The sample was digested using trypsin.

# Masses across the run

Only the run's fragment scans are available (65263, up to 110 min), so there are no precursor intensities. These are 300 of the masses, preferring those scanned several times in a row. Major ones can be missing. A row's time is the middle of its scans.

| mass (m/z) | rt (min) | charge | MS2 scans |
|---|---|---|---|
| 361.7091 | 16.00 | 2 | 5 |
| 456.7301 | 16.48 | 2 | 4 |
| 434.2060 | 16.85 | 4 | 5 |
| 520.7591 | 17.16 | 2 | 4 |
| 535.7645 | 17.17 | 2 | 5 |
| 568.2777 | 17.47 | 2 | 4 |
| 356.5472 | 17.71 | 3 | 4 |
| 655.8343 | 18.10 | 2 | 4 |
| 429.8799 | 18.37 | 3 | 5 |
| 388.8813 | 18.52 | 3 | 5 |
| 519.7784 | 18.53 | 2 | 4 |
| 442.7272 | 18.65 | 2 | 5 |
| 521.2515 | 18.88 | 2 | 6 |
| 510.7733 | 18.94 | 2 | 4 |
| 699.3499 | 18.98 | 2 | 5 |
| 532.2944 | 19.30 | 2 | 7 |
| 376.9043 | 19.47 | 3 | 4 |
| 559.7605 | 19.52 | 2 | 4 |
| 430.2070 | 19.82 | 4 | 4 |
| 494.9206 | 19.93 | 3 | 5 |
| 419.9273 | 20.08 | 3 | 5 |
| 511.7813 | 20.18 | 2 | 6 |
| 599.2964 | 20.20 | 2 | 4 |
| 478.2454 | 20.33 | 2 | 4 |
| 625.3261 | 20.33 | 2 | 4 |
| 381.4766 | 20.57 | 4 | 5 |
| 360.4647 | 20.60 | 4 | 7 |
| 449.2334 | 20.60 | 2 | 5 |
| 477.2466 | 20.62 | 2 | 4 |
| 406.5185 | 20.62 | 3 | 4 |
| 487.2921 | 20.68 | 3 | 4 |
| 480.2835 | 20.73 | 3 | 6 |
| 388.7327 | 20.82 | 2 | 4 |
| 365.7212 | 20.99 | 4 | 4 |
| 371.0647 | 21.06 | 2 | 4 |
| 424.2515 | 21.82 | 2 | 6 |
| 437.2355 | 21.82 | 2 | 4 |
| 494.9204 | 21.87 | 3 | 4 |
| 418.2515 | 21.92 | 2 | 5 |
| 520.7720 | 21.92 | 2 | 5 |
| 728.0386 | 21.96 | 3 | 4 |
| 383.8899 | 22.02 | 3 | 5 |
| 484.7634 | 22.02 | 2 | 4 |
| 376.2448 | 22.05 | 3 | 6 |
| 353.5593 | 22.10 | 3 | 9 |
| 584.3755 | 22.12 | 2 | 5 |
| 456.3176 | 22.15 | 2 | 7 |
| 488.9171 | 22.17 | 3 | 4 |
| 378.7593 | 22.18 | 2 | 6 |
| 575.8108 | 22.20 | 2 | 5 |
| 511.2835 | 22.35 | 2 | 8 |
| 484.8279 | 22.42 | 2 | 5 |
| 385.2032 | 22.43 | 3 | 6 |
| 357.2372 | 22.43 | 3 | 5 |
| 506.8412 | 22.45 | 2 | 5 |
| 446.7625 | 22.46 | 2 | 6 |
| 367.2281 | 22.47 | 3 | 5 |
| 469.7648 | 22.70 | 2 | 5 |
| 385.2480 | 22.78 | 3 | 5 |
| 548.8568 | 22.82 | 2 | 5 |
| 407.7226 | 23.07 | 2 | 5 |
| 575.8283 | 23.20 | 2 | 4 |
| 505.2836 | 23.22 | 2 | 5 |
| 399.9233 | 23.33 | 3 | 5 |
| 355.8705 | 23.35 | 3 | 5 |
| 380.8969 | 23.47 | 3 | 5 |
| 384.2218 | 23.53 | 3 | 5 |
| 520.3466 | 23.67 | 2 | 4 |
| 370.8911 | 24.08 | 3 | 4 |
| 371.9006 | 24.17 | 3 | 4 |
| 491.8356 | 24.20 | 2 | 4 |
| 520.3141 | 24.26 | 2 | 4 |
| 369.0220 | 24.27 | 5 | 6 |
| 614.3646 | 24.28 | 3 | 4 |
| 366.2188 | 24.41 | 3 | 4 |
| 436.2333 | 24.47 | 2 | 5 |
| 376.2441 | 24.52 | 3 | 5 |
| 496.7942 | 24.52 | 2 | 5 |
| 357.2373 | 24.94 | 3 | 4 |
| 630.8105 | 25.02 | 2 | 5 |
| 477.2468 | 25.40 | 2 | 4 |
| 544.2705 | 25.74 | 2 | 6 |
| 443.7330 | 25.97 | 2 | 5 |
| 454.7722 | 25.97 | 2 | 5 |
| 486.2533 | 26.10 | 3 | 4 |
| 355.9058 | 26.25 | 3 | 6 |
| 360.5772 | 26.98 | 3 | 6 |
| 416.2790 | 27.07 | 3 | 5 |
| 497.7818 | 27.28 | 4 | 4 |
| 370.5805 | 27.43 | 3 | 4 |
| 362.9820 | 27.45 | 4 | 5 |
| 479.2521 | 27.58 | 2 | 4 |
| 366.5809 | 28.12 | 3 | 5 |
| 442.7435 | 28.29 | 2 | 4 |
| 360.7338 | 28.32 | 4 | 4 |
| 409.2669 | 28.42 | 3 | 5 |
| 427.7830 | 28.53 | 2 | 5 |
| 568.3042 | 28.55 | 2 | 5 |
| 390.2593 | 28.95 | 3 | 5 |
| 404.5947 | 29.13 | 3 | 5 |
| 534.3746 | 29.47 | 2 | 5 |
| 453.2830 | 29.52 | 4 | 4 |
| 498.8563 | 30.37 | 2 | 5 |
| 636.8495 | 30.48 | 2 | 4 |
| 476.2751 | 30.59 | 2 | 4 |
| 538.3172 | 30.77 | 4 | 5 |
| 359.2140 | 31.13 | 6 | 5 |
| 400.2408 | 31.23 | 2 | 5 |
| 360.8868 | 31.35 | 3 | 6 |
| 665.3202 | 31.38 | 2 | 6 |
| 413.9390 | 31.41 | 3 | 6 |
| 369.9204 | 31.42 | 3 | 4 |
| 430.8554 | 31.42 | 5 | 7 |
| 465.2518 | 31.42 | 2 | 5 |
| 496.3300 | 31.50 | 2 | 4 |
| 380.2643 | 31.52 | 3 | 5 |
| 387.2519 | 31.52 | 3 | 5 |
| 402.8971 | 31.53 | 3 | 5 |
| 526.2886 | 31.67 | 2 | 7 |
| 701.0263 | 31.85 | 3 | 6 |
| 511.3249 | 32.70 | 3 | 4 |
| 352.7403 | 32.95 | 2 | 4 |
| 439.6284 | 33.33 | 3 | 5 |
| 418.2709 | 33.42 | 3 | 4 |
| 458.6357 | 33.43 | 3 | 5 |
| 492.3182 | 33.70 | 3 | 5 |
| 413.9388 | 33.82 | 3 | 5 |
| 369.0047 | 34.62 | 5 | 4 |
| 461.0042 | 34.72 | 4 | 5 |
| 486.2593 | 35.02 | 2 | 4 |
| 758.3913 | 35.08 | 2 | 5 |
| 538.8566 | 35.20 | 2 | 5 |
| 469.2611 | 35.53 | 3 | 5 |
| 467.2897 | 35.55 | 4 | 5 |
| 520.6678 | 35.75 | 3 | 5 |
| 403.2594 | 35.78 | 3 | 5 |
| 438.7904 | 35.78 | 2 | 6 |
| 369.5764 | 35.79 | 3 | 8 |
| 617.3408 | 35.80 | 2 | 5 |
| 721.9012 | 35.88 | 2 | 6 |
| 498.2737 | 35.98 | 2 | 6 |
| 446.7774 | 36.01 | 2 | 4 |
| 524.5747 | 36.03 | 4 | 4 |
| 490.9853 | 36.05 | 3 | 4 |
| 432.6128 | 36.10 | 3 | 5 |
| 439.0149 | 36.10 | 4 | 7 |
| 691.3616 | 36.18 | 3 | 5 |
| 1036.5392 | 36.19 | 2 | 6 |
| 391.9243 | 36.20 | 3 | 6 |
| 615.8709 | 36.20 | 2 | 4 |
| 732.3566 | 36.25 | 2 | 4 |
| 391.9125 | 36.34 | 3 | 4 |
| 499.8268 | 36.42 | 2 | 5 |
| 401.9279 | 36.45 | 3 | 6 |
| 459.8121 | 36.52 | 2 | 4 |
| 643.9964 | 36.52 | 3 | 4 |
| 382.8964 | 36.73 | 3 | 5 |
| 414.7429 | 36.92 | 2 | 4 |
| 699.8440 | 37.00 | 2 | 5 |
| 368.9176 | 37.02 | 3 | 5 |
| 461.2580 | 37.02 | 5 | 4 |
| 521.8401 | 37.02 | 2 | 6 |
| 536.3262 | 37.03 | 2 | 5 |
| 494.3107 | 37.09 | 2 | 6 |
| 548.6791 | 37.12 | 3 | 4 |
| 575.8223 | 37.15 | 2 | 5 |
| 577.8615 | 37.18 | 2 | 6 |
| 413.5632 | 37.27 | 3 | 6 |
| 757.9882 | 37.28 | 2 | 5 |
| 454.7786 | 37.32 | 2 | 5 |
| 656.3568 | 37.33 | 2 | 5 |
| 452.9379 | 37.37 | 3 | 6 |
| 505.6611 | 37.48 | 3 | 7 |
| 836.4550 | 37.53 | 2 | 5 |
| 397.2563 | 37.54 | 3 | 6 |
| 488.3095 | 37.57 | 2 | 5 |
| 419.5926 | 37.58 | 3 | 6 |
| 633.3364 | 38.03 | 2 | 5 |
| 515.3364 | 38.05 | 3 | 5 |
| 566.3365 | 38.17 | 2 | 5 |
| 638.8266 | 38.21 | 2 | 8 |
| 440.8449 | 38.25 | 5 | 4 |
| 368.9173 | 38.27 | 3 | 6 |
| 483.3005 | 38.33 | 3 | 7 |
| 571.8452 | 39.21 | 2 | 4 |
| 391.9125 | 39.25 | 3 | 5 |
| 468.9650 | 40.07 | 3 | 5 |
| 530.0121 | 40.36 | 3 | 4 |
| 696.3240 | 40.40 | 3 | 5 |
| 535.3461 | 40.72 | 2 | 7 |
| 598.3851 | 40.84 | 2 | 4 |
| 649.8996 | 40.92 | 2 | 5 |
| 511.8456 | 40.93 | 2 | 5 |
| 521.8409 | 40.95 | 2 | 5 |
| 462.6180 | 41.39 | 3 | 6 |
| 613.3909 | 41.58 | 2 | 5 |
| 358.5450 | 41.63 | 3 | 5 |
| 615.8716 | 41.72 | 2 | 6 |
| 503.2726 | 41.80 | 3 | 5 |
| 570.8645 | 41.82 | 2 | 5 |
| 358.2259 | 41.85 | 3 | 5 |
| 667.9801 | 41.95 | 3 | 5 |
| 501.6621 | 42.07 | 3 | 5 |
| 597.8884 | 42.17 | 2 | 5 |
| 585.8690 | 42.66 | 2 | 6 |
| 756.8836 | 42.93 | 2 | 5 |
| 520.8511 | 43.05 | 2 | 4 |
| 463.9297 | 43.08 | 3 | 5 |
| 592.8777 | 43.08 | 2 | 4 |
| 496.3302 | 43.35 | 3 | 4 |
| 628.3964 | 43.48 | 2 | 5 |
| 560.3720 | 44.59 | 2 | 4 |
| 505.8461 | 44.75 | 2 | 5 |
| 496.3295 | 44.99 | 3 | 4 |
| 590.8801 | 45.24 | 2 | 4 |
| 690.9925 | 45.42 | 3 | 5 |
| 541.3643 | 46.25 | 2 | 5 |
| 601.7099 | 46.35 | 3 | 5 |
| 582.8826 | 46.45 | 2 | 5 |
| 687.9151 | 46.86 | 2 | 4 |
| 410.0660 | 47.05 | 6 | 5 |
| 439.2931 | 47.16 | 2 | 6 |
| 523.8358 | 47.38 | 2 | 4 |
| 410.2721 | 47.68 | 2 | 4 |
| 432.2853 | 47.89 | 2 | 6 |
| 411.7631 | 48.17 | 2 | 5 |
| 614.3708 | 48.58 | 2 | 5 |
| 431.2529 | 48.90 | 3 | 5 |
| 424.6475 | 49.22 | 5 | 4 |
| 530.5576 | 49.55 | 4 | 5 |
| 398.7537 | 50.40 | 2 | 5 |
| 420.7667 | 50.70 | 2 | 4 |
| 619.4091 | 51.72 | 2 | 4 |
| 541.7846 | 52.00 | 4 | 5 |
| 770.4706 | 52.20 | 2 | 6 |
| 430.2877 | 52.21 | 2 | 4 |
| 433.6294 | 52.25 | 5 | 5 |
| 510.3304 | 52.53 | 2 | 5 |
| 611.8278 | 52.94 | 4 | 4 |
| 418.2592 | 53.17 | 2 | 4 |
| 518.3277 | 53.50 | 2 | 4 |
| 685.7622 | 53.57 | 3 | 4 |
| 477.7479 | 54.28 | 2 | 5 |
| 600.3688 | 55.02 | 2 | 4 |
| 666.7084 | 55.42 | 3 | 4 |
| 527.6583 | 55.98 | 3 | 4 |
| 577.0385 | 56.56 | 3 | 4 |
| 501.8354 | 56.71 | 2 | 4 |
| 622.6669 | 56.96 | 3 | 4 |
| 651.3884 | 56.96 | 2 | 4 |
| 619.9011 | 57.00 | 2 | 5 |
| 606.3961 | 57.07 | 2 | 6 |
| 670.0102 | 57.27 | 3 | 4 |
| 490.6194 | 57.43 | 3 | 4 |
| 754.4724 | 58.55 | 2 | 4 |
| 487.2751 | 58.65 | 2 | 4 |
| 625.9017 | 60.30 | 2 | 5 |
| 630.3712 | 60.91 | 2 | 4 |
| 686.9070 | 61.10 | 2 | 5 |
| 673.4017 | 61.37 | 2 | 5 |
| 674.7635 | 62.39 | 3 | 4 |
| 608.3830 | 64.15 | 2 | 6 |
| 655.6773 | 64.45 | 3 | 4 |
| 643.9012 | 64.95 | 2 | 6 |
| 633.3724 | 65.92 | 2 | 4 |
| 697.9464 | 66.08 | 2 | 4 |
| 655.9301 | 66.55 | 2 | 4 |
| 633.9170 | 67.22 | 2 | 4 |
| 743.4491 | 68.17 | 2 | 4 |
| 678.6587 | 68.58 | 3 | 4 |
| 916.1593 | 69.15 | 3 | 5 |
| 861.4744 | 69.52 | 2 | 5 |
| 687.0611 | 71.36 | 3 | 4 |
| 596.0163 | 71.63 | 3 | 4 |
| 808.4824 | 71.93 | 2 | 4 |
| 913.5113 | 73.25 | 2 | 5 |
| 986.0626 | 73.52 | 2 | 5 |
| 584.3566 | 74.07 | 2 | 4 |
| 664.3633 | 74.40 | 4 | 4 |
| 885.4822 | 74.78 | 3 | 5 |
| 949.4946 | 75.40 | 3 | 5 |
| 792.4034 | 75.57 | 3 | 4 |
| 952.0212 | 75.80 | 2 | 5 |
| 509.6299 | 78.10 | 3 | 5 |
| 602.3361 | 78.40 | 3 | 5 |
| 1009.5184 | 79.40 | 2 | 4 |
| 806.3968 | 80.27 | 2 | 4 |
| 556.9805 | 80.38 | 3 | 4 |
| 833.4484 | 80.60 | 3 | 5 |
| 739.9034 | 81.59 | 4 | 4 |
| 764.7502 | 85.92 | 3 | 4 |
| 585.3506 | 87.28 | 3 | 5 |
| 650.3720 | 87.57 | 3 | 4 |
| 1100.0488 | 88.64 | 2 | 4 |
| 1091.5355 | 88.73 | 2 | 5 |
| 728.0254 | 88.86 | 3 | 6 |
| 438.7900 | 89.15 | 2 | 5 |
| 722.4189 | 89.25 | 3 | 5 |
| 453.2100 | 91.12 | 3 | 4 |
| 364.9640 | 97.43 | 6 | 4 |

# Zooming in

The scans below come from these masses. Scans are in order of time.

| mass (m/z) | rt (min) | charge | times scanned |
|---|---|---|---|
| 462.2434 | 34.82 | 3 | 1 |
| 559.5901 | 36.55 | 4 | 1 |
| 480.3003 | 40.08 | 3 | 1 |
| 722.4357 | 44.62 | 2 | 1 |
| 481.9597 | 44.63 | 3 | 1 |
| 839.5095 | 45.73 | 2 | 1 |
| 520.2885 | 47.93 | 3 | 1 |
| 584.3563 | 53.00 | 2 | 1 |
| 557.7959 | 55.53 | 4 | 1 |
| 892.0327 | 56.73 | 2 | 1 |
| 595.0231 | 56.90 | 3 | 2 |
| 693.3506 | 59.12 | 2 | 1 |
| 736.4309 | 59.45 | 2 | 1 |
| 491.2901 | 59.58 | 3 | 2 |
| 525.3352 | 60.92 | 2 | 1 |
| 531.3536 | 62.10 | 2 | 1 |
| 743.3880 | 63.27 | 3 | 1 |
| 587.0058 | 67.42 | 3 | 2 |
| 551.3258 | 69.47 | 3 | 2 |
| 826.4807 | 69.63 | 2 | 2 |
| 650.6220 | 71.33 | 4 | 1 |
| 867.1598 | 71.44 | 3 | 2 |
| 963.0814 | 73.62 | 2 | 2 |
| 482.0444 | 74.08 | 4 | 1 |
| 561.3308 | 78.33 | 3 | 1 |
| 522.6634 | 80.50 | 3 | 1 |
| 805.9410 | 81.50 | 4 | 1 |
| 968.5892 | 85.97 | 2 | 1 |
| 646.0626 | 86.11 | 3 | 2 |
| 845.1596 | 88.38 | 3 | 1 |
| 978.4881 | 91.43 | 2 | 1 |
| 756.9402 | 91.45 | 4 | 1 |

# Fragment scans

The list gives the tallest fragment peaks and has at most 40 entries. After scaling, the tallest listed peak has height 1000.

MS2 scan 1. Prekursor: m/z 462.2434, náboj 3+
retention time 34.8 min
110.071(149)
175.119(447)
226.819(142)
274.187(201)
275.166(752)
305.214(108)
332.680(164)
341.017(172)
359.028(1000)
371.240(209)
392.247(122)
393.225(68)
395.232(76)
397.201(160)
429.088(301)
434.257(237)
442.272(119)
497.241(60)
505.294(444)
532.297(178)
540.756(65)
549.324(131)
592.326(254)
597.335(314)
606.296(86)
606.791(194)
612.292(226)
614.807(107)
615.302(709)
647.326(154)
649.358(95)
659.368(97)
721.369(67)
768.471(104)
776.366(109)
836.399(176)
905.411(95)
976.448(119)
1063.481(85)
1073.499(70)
Peak identities: y1 (175.119), y4²⁺ (275.166), tag ion (305.214), y5²⁺ (332.680), b1 (392.247), y6²⁺ (397.201), y8²⁺ (497.241), y4-NH3 (532.297), y4 (549.324), b3 (592.326), y5-NH3 (647.326), b4 (721.369), y6-NH3 (776.366), b5 (836.399), y7-NH3 (905.411), y8-NH3 (976.448)
Peptide matches:
1. (+304.21)-SAEEDAFRR (0.99)

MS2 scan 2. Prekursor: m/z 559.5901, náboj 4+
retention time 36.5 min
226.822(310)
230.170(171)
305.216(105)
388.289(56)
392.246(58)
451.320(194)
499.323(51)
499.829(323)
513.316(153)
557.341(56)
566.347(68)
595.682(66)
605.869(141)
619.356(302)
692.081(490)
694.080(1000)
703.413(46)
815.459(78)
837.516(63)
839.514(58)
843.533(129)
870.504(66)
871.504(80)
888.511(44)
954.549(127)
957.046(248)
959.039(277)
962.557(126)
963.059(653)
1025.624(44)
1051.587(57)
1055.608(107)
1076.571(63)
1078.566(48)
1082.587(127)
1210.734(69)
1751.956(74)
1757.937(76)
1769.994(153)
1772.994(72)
Peak identities: tag ion (305.216), b1 (392.246), y1 (451.320), y3²⁺ (499.829), b5²⁺ (513.316), y4²⁺ (557.341), y2 (566.347), b9³⁺ (595.682), y5²⁺ (605.869), b7²⁺ (619.356), b5 (1025.624), y5 (1210.734)
Peptide matches:
1. (+304.21)-SGSGK(+304.21)PN(+0.98)K(+304.21)DK(+304.21) (0.99)

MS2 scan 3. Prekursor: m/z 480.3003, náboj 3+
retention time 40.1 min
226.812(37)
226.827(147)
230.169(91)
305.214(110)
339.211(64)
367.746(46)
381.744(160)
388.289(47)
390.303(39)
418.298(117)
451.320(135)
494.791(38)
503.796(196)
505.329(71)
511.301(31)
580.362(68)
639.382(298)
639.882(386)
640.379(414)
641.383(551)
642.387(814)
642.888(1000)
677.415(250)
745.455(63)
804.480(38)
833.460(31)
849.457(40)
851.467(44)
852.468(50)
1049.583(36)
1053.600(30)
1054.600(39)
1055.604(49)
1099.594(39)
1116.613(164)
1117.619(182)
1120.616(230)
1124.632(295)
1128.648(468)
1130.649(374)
Peak identities: tag ion (305.214), y3²⁺ (339.211), b4²⁺ (381.744), a1 (390.303), b1 (418.298), y1 (451.320), b6²⁺ (494.791), b2 (505.329), y6²⁺ (511.301), y2 (580.362), y3 (677.415), b4-NH3 (745.455)
Peptide matches:
1. (+304.21)-LSTRPEK(+304.21) (0.90)

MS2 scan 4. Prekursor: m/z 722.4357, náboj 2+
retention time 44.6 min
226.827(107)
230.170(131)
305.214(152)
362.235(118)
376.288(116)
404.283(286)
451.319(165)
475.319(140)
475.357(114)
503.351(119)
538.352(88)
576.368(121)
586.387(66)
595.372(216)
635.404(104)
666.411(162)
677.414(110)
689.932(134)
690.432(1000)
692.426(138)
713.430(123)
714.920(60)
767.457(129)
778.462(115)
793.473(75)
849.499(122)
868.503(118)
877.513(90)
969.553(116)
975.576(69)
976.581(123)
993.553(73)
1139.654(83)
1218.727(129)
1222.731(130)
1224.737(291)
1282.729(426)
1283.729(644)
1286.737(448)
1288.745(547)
Peak identities: tag ion (305.214), b1 (362.235), y1 (451.319), b2 (475.319), y2 (538.352), b3 (576.368), y3 (595.372), y4 (666.411), b4 (677.414), precursor-H2O²⁺ (713.430), y5 (767.457), b5 (778.462), b6 (849.499), y6 (868.503), y7 (969.553), b8 (993.553)
Peptide matches:
1. (+304.21)-GLTTTAGSK(+304.21) (0.99)

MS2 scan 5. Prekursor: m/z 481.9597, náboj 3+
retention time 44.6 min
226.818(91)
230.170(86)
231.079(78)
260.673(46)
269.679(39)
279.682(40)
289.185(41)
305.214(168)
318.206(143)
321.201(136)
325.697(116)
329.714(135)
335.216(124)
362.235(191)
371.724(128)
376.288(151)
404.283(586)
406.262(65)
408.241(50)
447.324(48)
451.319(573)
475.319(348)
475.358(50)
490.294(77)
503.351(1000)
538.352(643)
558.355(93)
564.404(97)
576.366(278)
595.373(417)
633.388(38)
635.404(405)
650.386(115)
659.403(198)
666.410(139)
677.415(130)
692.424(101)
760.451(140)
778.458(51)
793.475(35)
Same neutral mass as scan 4, at another charge and at about the same time. Recurring here: that scan's b2, b3, b4, b5, y1, y2, y3 and y4.
Peak identities: y2-H2O²⁺ (260.673), y2²⁺ (269.679), y3-H2O²⁺ (289.185), tag ion (305.214), b1 (362.235), a2 (447.324), y1 (451.319), b2 (475.319), y2 (538.352), b3-H2O (558.355), b3 (576.366), y3 (595.373), b4-H2O (659.403), y4 (666.410), b4 (677.415), b5-H2O (760.451), b5 (778.458)
Peptide matches:
1. (+304.21)-GLTTTAGSK(+304.21) (0.99)

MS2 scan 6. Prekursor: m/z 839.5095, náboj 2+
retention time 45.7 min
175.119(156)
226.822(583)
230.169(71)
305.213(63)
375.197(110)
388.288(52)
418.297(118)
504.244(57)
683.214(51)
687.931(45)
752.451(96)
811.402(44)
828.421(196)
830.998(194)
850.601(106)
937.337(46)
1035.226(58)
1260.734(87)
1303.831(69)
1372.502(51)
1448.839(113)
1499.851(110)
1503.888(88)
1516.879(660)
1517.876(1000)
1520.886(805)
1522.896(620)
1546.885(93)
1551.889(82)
Peak identities: y1 (175.119), tag ion (305.213), y3 (375.197), b1 (418.297), y4 (504.244), b7²⁺ (687.931), b8²⁺ (752.451), y7-NH3 (811.402), y7 (828.421), precursor-NH3²⁺ (830.998), b2 (850.601), y8 (1260.734), b6 (1303.831), b8 (1503.888)
Peptide matches:
1. (+304.21)-IK(+304.21)PQVEAER (0.99)

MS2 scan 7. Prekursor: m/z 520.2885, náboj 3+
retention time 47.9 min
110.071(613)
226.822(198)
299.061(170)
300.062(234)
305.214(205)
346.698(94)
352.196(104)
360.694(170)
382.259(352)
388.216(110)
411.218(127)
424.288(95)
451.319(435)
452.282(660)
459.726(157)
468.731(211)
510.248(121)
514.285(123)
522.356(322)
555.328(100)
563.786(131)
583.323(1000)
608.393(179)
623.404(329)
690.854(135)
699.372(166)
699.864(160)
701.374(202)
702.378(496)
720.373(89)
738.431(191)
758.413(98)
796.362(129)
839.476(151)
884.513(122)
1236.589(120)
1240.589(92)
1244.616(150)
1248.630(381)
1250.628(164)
Peak identities: Imm-H (110.071), tag ion (305.214), b3²⁺ (360.694), b4²⁺ (411.218), a1 (424.288), y1 (451.319), b1 (452.282), b5-H2O²⁺ (459.726), b5²⁺ (468.731), b6-H2O²⁺ (510.248), precursor-H2O³⁺ (514.285), y2 (522.356), a2 (555.328), b2 (583.323), y3 (623.404), b3 (720.373), y4 (738.431), y5 (839.476)
Peptide matches:
1. (+304.21)-FMHTDTAK(+304.21) (0.99)

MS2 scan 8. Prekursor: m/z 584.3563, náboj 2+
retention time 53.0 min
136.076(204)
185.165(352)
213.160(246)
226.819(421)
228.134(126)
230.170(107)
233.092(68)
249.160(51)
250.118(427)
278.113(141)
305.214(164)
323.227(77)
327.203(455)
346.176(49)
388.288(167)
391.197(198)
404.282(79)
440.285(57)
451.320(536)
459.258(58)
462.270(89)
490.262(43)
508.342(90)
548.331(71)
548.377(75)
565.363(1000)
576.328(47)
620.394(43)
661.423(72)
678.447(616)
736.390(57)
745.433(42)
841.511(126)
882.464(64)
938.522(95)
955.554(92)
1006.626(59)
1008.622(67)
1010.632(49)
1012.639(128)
Peak identities: Imm-Y (136.076), a2 (185.165), b2 (213.160), int IN (228.134), int NY-CO (250.118), int NY (278.113), tag ion (305.214), b3 (327.203), int INY (391.197), y1 (451.320), a4 (462.270), b4 (490.262), y2-NH3 (548.331), y2 (565.363), y3-NH3 (661.423), y3 (678.447), y4 (841.511), y5-NH3 (938.522), y5 (955.554)
Peptide matches:
1. VINYLNK(+304.21) (0.98)

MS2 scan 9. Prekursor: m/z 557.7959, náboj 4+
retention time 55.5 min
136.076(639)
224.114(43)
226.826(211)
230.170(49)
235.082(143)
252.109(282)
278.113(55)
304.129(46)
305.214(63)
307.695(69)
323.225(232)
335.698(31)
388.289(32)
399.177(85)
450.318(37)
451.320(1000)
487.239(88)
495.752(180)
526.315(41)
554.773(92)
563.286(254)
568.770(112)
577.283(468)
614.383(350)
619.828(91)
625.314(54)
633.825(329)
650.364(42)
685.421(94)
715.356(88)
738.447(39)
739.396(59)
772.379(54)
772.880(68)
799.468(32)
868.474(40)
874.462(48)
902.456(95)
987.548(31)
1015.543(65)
Peak identities: Imm-Y (136.076), int YN (278.113), tag ion (305.214), y2²⁺ (307.695), y1 (451.320), b6-NH3²⁺ (487.239), b6²⁺ (495.752), b7-NH3²⁺ (568.770), b7²⁺ (577.283), y2 (614.383), b8-NH3²⁺ (625.314), b8²⁺ (633.825), y3 (685.421), b9²⁺ (715.356), b10²⁺ (772.379), b10²⁺+i (772.880), y4 (799.468)
Peptide matches:
1. (+304.21)-NHFASEYIYNAYK(+304.21) (0.99)

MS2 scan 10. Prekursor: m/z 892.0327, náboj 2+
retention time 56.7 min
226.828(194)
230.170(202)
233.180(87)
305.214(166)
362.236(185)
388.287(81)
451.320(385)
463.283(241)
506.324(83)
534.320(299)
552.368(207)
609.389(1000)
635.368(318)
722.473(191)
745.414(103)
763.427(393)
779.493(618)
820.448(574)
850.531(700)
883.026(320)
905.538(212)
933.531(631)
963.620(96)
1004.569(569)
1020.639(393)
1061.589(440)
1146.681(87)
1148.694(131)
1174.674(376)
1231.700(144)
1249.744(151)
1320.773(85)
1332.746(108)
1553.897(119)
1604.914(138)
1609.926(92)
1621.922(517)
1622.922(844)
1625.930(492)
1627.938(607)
Peak identities: tag ion (305.214), b1 (362.236), y1 (451.320), b2 (463.283), a3 (506.324), b3 (534.320), y2 (552.368), y3 (609.389), b4 (635.368), y4 (722.473), b5-H2O (745.414), b5 (763.427), y5 (779.493), b6 (820.448), y6 (850.531), precursor-H2O²⁺ (883.026), a7 (905.538), b7 (933.531), y7 (963.620), b8 (1004.569), y8 (1020.639), b9 (1061.589), a10 (1146.681), y9 (1148.694), b10 (1174.674), b11 (1231.700), y10 (1249.744), y11 (1320.773), b12 (1332.746)
Peptide matches:
1. (+304.21)-GTATQGIAGIGTK(+304.21) (0.99)

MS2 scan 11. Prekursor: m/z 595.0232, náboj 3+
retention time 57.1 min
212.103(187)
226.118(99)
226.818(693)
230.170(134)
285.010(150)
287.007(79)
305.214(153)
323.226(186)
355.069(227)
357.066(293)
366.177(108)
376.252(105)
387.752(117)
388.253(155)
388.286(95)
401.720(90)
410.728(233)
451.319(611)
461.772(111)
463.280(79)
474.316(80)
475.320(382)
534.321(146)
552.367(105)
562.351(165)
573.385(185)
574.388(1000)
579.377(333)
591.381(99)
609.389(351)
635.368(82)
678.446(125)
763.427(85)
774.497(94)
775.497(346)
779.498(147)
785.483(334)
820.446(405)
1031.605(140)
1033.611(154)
Same neutral mass as scan 10, in a different charge state and at about the same time. Shared peaks include scan 10's b3, b4, b5, b6, y1, y2, y3 and y5.
Peak identities: tag ion (305.214), y1 (451.319), b2 (463.280), b3 (534.321), y2 (552.367), y3-H2O (591.381), y3 (609.389), b4 (635.368), b5 (763.427), y5 (779.498), b6 (820.446)
Peptide matches:
1. (+304.21)-GTATQGIAGIGTK(+304.21) (0.99)

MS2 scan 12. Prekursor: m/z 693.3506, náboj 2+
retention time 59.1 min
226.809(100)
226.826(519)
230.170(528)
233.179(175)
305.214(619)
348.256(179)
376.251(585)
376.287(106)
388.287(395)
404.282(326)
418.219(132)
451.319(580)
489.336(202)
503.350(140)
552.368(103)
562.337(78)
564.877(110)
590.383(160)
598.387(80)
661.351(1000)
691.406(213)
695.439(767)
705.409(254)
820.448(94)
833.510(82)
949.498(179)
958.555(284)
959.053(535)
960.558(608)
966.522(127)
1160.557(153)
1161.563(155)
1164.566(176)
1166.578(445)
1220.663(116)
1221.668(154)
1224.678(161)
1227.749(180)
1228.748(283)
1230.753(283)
Peak identities: tag ion (305.214), a1 (348.256), b1 (376.251), b2 (562.337), precursor-CH4SO²⁺ (661.351)
Peptide matches:
1. (+304.21)-AWASGTM(+15.99)WR (0.90)

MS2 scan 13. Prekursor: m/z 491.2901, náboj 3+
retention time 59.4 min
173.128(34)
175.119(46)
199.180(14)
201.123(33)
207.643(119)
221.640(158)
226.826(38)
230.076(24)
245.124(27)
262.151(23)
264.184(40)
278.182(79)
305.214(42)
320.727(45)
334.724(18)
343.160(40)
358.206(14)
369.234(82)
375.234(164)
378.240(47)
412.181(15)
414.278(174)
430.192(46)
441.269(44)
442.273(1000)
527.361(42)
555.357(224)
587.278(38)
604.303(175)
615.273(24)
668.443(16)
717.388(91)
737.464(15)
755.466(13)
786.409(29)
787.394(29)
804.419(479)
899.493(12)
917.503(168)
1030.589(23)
Peak identities: int IS-CO (173.128), y1 (175.119), int IS (201.123), b1²⁺ (221.640), int ND (230.076), y2-NH3 (245.124), y2 (262.151), b2²⁺ (278.182), tag ion (305.214), b3²⁺ (334.724), int IND (343.160), y3-NH3 (358.206), b4-H2O²⁺ (369.234), y3 (375.234), b4²⁺ (378.240), a1 (414.278), int SIND (430.192), b1 (442.273), a2 (527.361), b2 (555.357), y5-NH3 (587.278), y5 (604.303), b3 (668.443), y6 (717.388), b4-H2O (737.464), b4 (755.466), y7-H2O (786.409), y7-NH3 (787.394), y7 (804.419), y8-H2O (899.493), y8 (917.503), y9 (1030.589)
Peptide matches:
1. (+304.21)-HIISINDLSR (0.99)

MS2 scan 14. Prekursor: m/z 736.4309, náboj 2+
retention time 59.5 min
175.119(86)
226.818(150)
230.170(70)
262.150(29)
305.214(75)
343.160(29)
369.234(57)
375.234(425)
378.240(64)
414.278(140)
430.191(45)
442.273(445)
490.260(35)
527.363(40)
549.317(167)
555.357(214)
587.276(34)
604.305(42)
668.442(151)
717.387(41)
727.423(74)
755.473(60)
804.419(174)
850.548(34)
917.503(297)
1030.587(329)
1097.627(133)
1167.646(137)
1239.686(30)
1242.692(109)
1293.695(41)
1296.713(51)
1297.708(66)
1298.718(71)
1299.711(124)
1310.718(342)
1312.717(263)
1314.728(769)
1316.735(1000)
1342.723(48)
The same neutral mass as scan 13, at another charge and at about the same time. Shared peaks include scan 13's y1, y2, y3, y5, y6, y7, y8 and y9.
Peak identities: y1 (175.119), y2 (262.150), tag ion (305.214), int IND (343.160), y3 (375.234), a1 (414.278), int SIND (430.191), b1 (442.273), y4 (490.260), a2 (527.363), b7²⁺ (549.317), b2 (555.357), y5-NH3 (587.276), y5 (604.305), b3 (668.442), y6 (717.387), precursor-H2O²⁺ (727.423), b4 (755.473), y7 (804.419), b5-H2O (850.548), y8 (917.503), y9 (1030.587), b7 (1097.627)
Peptide matches:
1. (+304.21)-HIISINDLSR (0.99)

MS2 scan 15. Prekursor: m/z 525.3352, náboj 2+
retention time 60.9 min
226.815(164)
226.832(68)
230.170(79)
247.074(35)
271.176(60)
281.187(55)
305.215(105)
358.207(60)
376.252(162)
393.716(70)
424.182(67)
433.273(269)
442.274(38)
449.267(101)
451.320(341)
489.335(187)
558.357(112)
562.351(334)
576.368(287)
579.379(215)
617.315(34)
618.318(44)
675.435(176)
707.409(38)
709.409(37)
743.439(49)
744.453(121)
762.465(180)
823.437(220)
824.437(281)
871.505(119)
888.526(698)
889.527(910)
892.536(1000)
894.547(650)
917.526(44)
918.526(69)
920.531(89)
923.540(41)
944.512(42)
Peak identities: y2-NH3 (271.176), tag ion (305.215), y3-NH3 (358.207), b2 (449.267), b3 (562.351), b4 (675.435), b5-H2O (744.453), b5 (762.465)
Peptide matches:
1. (+304.21)-GSILSIR (0.90)

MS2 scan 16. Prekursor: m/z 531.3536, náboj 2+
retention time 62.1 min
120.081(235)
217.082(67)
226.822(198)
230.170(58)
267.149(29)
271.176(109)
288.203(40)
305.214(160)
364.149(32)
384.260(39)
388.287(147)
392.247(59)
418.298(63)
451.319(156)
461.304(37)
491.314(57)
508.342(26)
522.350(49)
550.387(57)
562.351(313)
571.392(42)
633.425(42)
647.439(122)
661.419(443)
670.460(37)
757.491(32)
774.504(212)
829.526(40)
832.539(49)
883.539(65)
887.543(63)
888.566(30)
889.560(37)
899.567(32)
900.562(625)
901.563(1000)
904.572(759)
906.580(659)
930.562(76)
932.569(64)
Peak identities: y2-NH3 (271.176), y2 (288.203), tag ion (305.214), y3-NH3 (384.260), b1 (392.247), b2 (491.314), precursor-H2O²⁺ (522.350), b3 (562.351), y5 (571.392), a4 (633.425), b4 (661.419), y6 (670.460), b5 (774.504)
Peptide matches:
1. (+304.21)-SVAVILR (0.98)

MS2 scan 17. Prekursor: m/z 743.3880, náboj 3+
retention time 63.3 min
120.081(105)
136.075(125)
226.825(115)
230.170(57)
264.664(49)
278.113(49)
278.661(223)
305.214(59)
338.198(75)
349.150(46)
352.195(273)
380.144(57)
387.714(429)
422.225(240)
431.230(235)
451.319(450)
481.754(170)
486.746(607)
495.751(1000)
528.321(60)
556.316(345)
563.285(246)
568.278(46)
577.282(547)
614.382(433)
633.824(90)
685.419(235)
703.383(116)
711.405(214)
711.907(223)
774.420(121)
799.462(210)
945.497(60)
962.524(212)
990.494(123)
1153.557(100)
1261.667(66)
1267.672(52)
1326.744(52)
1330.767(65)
The same neutral mass as scan 9, in a different charge state, but 8 min later. The peaks in common include that scan's b6²⁺, b7²⁺, b8²⁺, y1, y2, y3 and y4.
Peak identities: Imm-F (120.081), Imm-Y (136.075), int YN (278.113), b2²⁺ (278.661), tag ion (305.214), int YNA (349.150), b3²⁺ (352.195), int SEY (380.144), b4²⁺ (387.714), b5-H2O²⁺ (422.225), b5²⁺ (431.230), y1 (451.319), b6-H2O²⁺ (486.746), b6²⁺ (495.751), a2 (528.321), b2 (556.316), b7-H2O²⁺ (568.278), b7²⁺ (577.282), y2 (614.382), b8²⁺ (633.824), y3 (685.419), b3 (703.383), b4 (774.420), y4 (799.462), y5-NH3 (945.497), y5 (962.524), b6 (990.494), b7 (1153.557)
Peptide matches:
1. (+304.21)-NHFASEYIYNAYK(+304.21) (0.90)

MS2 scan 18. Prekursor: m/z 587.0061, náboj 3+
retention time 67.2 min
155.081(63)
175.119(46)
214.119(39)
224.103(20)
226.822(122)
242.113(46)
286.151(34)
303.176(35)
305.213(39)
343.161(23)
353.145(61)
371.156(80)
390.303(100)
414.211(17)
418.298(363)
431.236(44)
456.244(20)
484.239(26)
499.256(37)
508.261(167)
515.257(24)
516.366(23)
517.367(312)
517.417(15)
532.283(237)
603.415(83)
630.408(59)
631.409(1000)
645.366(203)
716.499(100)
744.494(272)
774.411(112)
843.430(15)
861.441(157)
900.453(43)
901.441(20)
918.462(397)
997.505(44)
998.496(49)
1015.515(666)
Peak identities: int PG (155.081), y1 (175.119), int VN (214.119), int PGS-H2O (224.103), int PGS (242.113), y2-NH3 (286.151), y2 (303.176), tag ion (305.213), int PGSE (371.156), a1 (390.303), y3-NH3 (414.211), b1 (418.298), y3 (431.236), int PGSEI (484.239), y9-H2O²⁺ (499.256), y9²⁺ (508.261), y4-NH3 (515.257), b2 (517.367), y4 (532.283), a3 (603.415), b3 (631.409), y5 (645.366), a4 (716.499), b4 (744.494), y6 (774.411), y7-H2O (843.430), y7 (861.441), y8-H2O (900.453), y8-NH3 (901.441), y8 (918.462), y9-H2O (997.505), y9-NH3 (998.496), y9 (1015.515)
Peptide matches:
1. (+304.21)-IVNLPGSEITQQR (0.99)

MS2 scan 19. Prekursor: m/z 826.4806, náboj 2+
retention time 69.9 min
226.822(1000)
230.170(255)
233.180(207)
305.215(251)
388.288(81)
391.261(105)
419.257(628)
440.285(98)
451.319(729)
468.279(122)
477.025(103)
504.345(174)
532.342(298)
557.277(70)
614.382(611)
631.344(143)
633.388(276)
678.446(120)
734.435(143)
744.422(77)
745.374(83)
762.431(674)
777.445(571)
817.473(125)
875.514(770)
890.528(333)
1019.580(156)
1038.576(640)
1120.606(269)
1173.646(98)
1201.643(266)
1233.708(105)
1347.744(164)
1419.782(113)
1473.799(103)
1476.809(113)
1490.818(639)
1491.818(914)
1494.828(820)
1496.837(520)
Peak identities: tag ion (305.215), a1 (391.261), b1 (419.257), y1 (451.319), a2 (504.345), b2 (532.342), y2 (614.382), b3 (633.388), a4 (734.435), b4-H2O (744.422), b4 (762.431), y3 (777.445), precursor-H2O²⁺ (817.473), b5 (875.514), y4 (890.528), y5 (1019.580), b6 (1038.576), a7 (1173.646), b7 (1201.643), y7 (1233.708)
Peptide matches:
1. (+304.21)-NITELYYK(+304.21) (0.99)

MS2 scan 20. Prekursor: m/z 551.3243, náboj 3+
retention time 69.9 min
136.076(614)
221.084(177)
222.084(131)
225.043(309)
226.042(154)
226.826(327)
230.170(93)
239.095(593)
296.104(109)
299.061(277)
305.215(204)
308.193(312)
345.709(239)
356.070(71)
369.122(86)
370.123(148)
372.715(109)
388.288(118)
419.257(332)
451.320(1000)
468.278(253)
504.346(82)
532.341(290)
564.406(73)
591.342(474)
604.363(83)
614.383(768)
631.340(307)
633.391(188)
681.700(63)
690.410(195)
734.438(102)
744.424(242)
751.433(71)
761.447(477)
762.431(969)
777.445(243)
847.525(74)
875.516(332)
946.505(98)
Same neutral mass as scan 19, at another charge and at about the same time. Recurring here: scan 19's b1, b2, b3, b4, b5, y1, y2 and y3.
Peak identities: Imm-Y (136.076), tag ion (305.215), b1 (419.257), y1 (451.320), a2 (504.346), b2 (532.341), y2 (614.383), b3 (633.391), a4 (734.438), b4-H2O (744.424), b4 (762.431), y3 (777.445), a5 (847.525), b5 (875.516)
Peptide matches:
1. (+304.21)-NITELYYK(+304.21) (0.99)

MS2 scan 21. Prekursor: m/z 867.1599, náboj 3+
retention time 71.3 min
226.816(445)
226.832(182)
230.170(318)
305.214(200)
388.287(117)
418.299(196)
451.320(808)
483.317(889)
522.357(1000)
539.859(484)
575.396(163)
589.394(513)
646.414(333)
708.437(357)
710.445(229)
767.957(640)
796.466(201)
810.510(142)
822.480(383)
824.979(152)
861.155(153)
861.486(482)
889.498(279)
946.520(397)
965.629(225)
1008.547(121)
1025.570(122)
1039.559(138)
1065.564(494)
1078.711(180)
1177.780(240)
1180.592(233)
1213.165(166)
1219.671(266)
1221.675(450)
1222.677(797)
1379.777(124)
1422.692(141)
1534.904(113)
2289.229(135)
Peak identities: tag ion (305.214), b1 (418.299), y1 (451.320), b3²⁺ (483.317), y2 (522.357), b4²⁺ (539.859), b5²⁺ (589.394), b6²⁺ (646.414), y3 (708.437), b7²⁺ (710.445), b8²⁺ (767.957), b9²⁺ (796.466), y4 (822.480), b10²⁺ (824.979), precursor-H2O³⁺ (861.155), precursor-NH3³⁺ (861.486), b11²⁺ (889.498), b12²⁺ (946.520), b3 (965.629), y6 (1008.547), b13²⁺ (1039.559), y7 (1065.564), b4 (1078.711), b5 (1177.780), y8 (1180.592), y10 (1422.692), b8 (1534.904)
Peptide matches:
1. (+304.21)-LK(+304.21)DLVNQDGGENWAK(+304.21) (0.99)

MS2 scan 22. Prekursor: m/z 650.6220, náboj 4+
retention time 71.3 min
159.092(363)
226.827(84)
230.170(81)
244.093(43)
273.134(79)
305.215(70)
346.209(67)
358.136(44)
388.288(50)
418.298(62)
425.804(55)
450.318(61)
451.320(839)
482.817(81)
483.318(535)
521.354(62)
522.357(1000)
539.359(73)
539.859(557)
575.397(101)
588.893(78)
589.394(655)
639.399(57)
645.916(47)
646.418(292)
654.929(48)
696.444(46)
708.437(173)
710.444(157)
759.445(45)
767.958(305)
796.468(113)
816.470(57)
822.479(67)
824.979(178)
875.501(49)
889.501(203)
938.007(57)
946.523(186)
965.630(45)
Same neutral mass as scan 21, at another charge and at about the same time. Recurring here: scan 21's b9²⁺, b10²⁺, b11²⁺, b12²⁺, y1, y2, y3 and y4.
Peak identities: Imm-W (159.092), int QD (244.093), tag ion (305.215), y3-NH3²⁺ (346.209), int NQD (358.136), b1 (418.298), b2²⁺ (425.804), y1 (451.320), b3²⁺ (483.318), y2 (522.357), b4²⁺ (539.859), b5²⁺ (589.394), b6²⁺ (646.418), y3 (708.437), b7²⁺ (710.444), b8-NH3²⁺ (759.445), b8²⁺ (767.958), b9²⁺ (796.468), b10-NH3²⁺ (816.470), y4 (822.479), b10²⁺ (824.979), b11²⁺ (889.501), b12-NH3²⁺ (938.007), b12²⁺ (946.523), b3 (965.630)
Peptide matches:
1. (+304.21)-LK(+304.21)DLVNQDGGENWAK(+304.21) (0.99)

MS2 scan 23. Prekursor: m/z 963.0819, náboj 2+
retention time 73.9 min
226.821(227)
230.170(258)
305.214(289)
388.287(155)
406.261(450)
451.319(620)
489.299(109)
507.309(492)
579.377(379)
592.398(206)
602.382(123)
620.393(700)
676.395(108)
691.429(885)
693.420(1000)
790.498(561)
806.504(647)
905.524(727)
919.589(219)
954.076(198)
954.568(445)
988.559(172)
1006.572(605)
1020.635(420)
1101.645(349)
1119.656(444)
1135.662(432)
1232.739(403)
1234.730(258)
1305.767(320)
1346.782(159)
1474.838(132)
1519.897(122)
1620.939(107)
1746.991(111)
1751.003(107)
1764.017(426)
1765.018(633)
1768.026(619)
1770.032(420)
Peak identities: tag ion (305.214), b1 (406.261), y1 (451.319), b2-H2O (489.299), b2 (507.309), y2 (579.377), a3 (592.398), b3-H2O (602.382), b3 (620.393), y3-NH3 (676.395), b4 (691.429), y3 (693.420), b5 (790.498), y4 (806.504), b6 (905.524), y5 (919.589), precursor-H2O²⁺ (954.076), precursor-NH3²⁺ (954.568), b7-H2O (988.559), b7 (1006.572), y6 (1020.635), b8-H2O (1101.645), b8 (1119.656), y7 (1135.662), b9 (1232.739), y8 (1234.730), y9 (1305.767), b10 (1346.782), b11 (1474.838), y11 (1519.897)
Peptide matches:
1. (+304.21)-TTIAVDTIINQK(+304.21) (0.99)

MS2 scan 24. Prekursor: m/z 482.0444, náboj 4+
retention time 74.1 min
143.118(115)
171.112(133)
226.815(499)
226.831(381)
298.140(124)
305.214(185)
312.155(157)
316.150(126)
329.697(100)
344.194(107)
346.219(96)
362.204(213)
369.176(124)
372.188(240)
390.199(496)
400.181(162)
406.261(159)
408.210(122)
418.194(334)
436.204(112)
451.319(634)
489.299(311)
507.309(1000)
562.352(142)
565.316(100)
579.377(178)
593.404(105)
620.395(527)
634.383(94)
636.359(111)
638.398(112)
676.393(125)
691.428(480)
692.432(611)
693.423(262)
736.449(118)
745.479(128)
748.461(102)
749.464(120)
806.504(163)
The same neutral mass as scan 23, in a different charge state and at about the same time. Shared peaks include that scan's b1, b2, b3, b4, y1, y2, y3 and y4.
Peak identities: int AV-CO (143.118), int AV (171.112), int VDT-H2O (298.140), tag ion (305.214), int VDT (316.150), b1 (406.261), y1 (451.319), b2-H2O (489.299), b2 (507.309), y2-NH3 (562.352), y2 (579.377), b3 (620.395), y3-NH3 (676.393), b4 (691.428), y3 (693.423), y4 (806.504)
Peptide matches:
1. (+304.21)-TTIAVDTIINQK(+304.21) (0.99)

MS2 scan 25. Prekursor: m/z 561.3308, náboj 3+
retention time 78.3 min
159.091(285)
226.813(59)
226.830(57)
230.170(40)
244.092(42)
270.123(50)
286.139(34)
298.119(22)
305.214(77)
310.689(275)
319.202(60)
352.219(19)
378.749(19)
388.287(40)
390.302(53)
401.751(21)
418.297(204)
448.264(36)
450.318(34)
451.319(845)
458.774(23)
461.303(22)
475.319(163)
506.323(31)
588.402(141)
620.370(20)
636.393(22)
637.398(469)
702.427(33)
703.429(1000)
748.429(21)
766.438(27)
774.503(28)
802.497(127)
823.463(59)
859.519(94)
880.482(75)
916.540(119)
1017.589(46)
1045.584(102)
Peak identities: Imm-W (159.091), int GGE (244.092), int GLD (286.139), tag ion (305.214), y2-NH3²⁺ (310.689), y2²⁺ (319.202), a1 (390.302), b1 (418.297), y1 (451.319), b2 (475.319), b3 (588.402), y2-NH3 (620.370), y2 (637.398), b4 (703.429), y3-H2O (748.429), y3 (766.438), a5 (774.503), b5 (802.497), y4 (823.463), b6 (859.519), y5 (880.482), b7 (916.540), a8 (1017.589), b8 (1045.584)
Peptide matches:
1. (+304.21)-IGLDVGGEWK(+304.21) (0.99)

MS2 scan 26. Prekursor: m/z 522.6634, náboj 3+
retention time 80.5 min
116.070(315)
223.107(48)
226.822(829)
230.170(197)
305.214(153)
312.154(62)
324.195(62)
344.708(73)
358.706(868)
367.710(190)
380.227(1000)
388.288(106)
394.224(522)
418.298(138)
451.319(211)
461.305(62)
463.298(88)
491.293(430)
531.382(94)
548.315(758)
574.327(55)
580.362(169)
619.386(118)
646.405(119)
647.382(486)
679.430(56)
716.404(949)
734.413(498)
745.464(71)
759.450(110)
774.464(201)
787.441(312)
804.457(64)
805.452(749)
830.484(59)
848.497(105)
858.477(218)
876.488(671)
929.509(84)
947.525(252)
Peak identities: tag ion (305.214), b1 (418.298), y1 (451.319), b2 (531.382), y2 (580.362), b3 (646.405), y3 (679.430), b4 (774.464)
Peptide matches:
1. (+304.21)-IIDQLVEK(+304.21) (0.90)

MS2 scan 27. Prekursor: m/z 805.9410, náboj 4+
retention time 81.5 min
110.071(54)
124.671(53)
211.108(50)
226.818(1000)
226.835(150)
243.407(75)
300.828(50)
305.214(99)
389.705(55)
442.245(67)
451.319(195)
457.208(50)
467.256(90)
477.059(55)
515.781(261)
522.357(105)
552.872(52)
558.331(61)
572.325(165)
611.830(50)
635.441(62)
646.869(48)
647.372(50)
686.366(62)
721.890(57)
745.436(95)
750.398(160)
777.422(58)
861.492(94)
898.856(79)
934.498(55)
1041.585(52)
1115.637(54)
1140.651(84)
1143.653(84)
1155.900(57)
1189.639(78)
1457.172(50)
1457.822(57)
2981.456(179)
Peak identities: Imm-H (110.071), tag ion (305.214), y1 (451.319), b7²⁺ (467.256), b8²⁺ (515.781), y2 (522.357), b9²⁺ (572.325), y3 (635.441), b11²⁺ (686.366), b12²⁺ (721.890), b13²⁺ (750.398), y12²⁺ (861.492), y6 (1041.585), y7 (1140.651), b9 (1143.653)
Peptide matches:
1. (+304.21)-RGASAGEPIPMAGIPYHAVENYLAK(+304.21) (0.90)

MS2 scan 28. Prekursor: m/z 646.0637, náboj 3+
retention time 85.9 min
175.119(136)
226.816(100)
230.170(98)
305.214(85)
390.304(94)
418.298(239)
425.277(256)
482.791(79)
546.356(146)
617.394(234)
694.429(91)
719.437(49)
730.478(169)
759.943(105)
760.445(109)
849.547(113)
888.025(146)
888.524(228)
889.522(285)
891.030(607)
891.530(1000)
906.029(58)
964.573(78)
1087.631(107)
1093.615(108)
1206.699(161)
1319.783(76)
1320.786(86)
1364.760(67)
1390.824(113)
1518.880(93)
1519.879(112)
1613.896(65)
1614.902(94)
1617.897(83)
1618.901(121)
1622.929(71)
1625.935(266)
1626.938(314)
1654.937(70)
Peak identities: y1 (175.119), tag ion (305.214), a1 (390.304), b1 (418.298), y4²⁺ (425.277), y5²⁺ (482.791), b2 (546.356), b3 (617.394), y3-NH3 (719.437), b4 (730.478), y10²⁺ (759.943), y10²⁺+i (760.445), y4 (849.547), y5 (964.573), b7 (1087.631), y6 (1093.615), y7 (1206.699), y8 (1319.783), y8+i (1320.786), y9 (1390.824), y10 (1518.880), y10+i (1519.879)
Peptide matches:
1. (+304.21)-IQAIIEDIK(+304.21)ER (0.99)

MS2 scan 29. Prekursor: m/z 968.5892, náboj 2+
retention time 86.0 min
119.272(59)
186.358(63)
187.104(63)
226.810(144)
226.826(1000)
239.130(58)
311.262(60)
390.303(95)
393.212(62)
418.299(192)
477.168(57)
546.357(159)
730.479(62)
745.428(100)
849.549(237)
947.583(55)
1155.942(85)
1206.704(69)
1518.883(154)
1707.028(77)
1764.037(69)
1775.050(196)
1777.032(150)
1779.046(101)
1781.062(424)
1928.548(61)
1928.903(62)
The same neutral mass as scan 28, in a different charge state and at about the same time. Shared peaks include scan 28's b1, b2, b4, y4, y7 and y10.
Peak identities: a1 (390.303), b1 (418.299), b2 (546.357), b4 (730.479), y4 (849.549), y7 (1206.704), y10 (1518.883)
Peptide matches:
1. (+304.21)-IQAIIEDIK(+304.21)ER (0.90)

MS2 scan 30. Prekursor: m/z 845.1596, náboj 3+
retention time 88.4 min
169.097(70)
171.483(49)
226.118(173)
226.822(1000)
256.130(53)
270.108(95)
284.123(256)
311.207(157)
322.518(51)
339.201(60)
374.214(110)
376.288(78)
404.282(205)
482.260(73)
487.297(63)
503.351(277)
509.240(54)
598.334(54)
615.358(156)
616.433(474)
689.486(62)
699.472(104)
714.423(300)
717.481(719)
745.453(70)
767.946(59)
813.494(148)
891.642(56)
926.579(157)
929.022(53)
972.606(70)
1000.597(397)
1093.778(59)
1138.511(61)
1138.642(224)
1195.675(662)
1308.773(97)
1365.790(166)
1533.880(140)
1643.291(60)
Peak identities: int PA (169.097), int PAG (226.118), int TPG (256.130), int GPD (270.108), int PGE (284.123), int PAGI (339.201), y3 (374.214), a1 (376.288), b1 (404.282), y4 (487.297), b2 (503.351), y11²⁺ (598.334), y5 (615.358), b3 (616.433), a4 (689.486), b4-H2O (699.472), y6 (714.423), b4 (717.481), y7 (813.494), y8 (926.579), a7 (972.606), b7 (1000.597), y10 (1138.642), y11 (1195.675), y12 (1308.773), y13 (1365.790), y15 (1533.880)
Peptide matches:
1. (+304.21)-VVITPGEPAGIGPDLVVQLAQR (0.99)

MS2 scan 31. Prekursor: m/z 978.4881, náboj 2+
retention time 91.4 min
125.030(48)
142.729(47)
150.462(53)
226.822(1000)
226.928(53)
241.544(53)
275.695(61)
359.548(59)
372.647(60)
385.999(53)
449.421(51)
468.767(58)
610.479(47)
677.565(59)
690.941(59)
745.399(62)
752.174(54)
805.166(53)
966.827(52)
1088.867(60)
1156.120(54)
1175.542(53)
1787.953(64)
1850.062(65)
Peak identities: none
Peptide matches: unidentified

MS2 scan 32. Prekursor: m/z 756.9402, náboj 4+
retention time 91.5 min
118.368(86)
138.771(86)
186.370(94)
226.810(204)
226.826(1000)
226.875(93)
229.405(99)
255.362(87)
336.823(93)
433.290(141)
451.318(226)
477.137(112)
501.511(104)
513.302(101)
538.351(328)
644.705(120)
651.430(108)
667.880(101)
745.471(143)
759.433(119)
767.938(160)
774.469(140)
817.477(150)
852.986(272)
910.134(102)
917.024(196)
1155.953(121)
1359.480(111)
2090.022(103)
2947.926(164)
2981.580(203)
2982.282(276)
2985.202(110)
Peak identities: b2²⁺ (433.290), y1 (451.318), y2 (538.351), y3 (651.430), b6²⁺ (667.880), b8-NH3²⁺ (759.433), b8²⁺ (767.938), b9²⁺ (817.477), b10²⁺ (852.986), b11²⁺ (917.024)
Peptide matches:
1. (+304.21)-QK(+304.21)PEDQISVAQVIEEALSK(+304.21) (0.99)

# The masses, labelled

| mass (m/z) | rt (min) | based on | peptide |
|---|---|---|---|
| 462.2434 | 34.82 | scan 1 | (+304.21)-SAEEDAFRR |
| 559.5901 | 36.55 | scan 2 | (+304.21)-SGSGK(+304.21)PN(+0.98)K(+304.21)DK(+304.21) |
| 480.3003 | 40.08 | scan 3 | (+304.21)-LSTRPEK(+304.21) |
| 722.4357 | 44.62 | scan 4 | (+304.21)-GLTTTAGSK(+304.21) |
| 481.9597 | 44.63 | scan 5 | (+304.21)-GLTTTAGSK(+304.21) |
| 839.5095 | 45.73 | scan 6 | (+304.21)-IK(+304.21)PQVEAER |
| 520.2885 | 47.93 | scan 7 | (+304.21)-FMHTDTAK(+304.21) |
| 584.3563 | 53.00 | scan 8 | VINYLNK(+304.21) |
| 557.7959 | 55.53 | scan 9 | (+304.21)-NHFASEYIYNAYK(+304.21) |
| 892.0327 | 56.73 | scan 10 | (+304.21)-GTATQGIAGIGTK(+304.21) |
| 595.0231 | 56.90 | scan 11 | (+304.21)-GTATQGIAGIGTK(+304.21) |
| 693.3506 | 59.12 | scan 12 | (+304.21)-AWASGTM(+15.99)WR |
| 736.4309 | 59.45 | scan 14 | (+304.21)-HIISINDLSR |
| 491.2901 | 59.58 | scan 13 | (+304.21)-HIISINDLSR |
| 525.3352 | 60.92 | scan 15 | (+304.21)-GSILSIR |
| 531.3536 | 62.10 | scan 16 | (+304.21)-SVAVILR |
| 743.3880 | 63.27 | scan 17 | (+304.21)-NHFASEYIYNAYK(+304.21) |
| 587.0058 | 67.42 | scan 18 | (+304.21)-IVNLPGSEITQQR |
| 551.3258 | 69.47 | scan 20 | (+304.21)-NITELYYK(+304.21) |
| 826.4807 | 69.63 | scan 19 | (+304.21)-NITELYYK(+304.21) |
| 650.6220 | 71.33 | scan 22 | (+304.21)-LK(+304.21)DLVNQDGGENWAK(+304.21) |
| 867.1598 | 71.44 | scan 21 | (+304.21)-LK(+304.21)DLVNQDGGENWAK(+304.21) |
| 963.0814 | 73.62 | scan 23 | (+304.21)-TTIAVDTIINQK(+304.21) |
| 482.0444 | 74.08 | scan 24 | (+304.21)-TTIAVDTIINQK(+304.21) |
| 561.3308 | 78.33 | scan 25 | (+304.21)-IGLDVGGEWK(+304.21) |
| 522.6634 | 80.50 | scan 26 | (+304.21)-IIDQLVEK(+304.21) |
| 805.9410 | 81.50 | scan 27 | (+304.21)-RGASAGEPIPMAGIPYHAVENYLAK(+304.21) |
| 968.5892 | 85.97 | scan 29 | (+304.21)-IQAIIEDIK(+304.21)ER |
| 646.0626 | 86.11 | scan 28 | (+304.21)-IQAIIEDIK(+304.21)ER |
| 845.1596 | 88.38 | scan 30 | (+304.21)-VVITPGEPAGIGPDLVVQLAQR |
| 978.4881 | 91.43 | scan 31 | unassigned |
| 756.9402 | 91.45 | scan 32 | (+304.21)-QK(+304.21)PEDQISVAQVIEEALSK(+304.21) |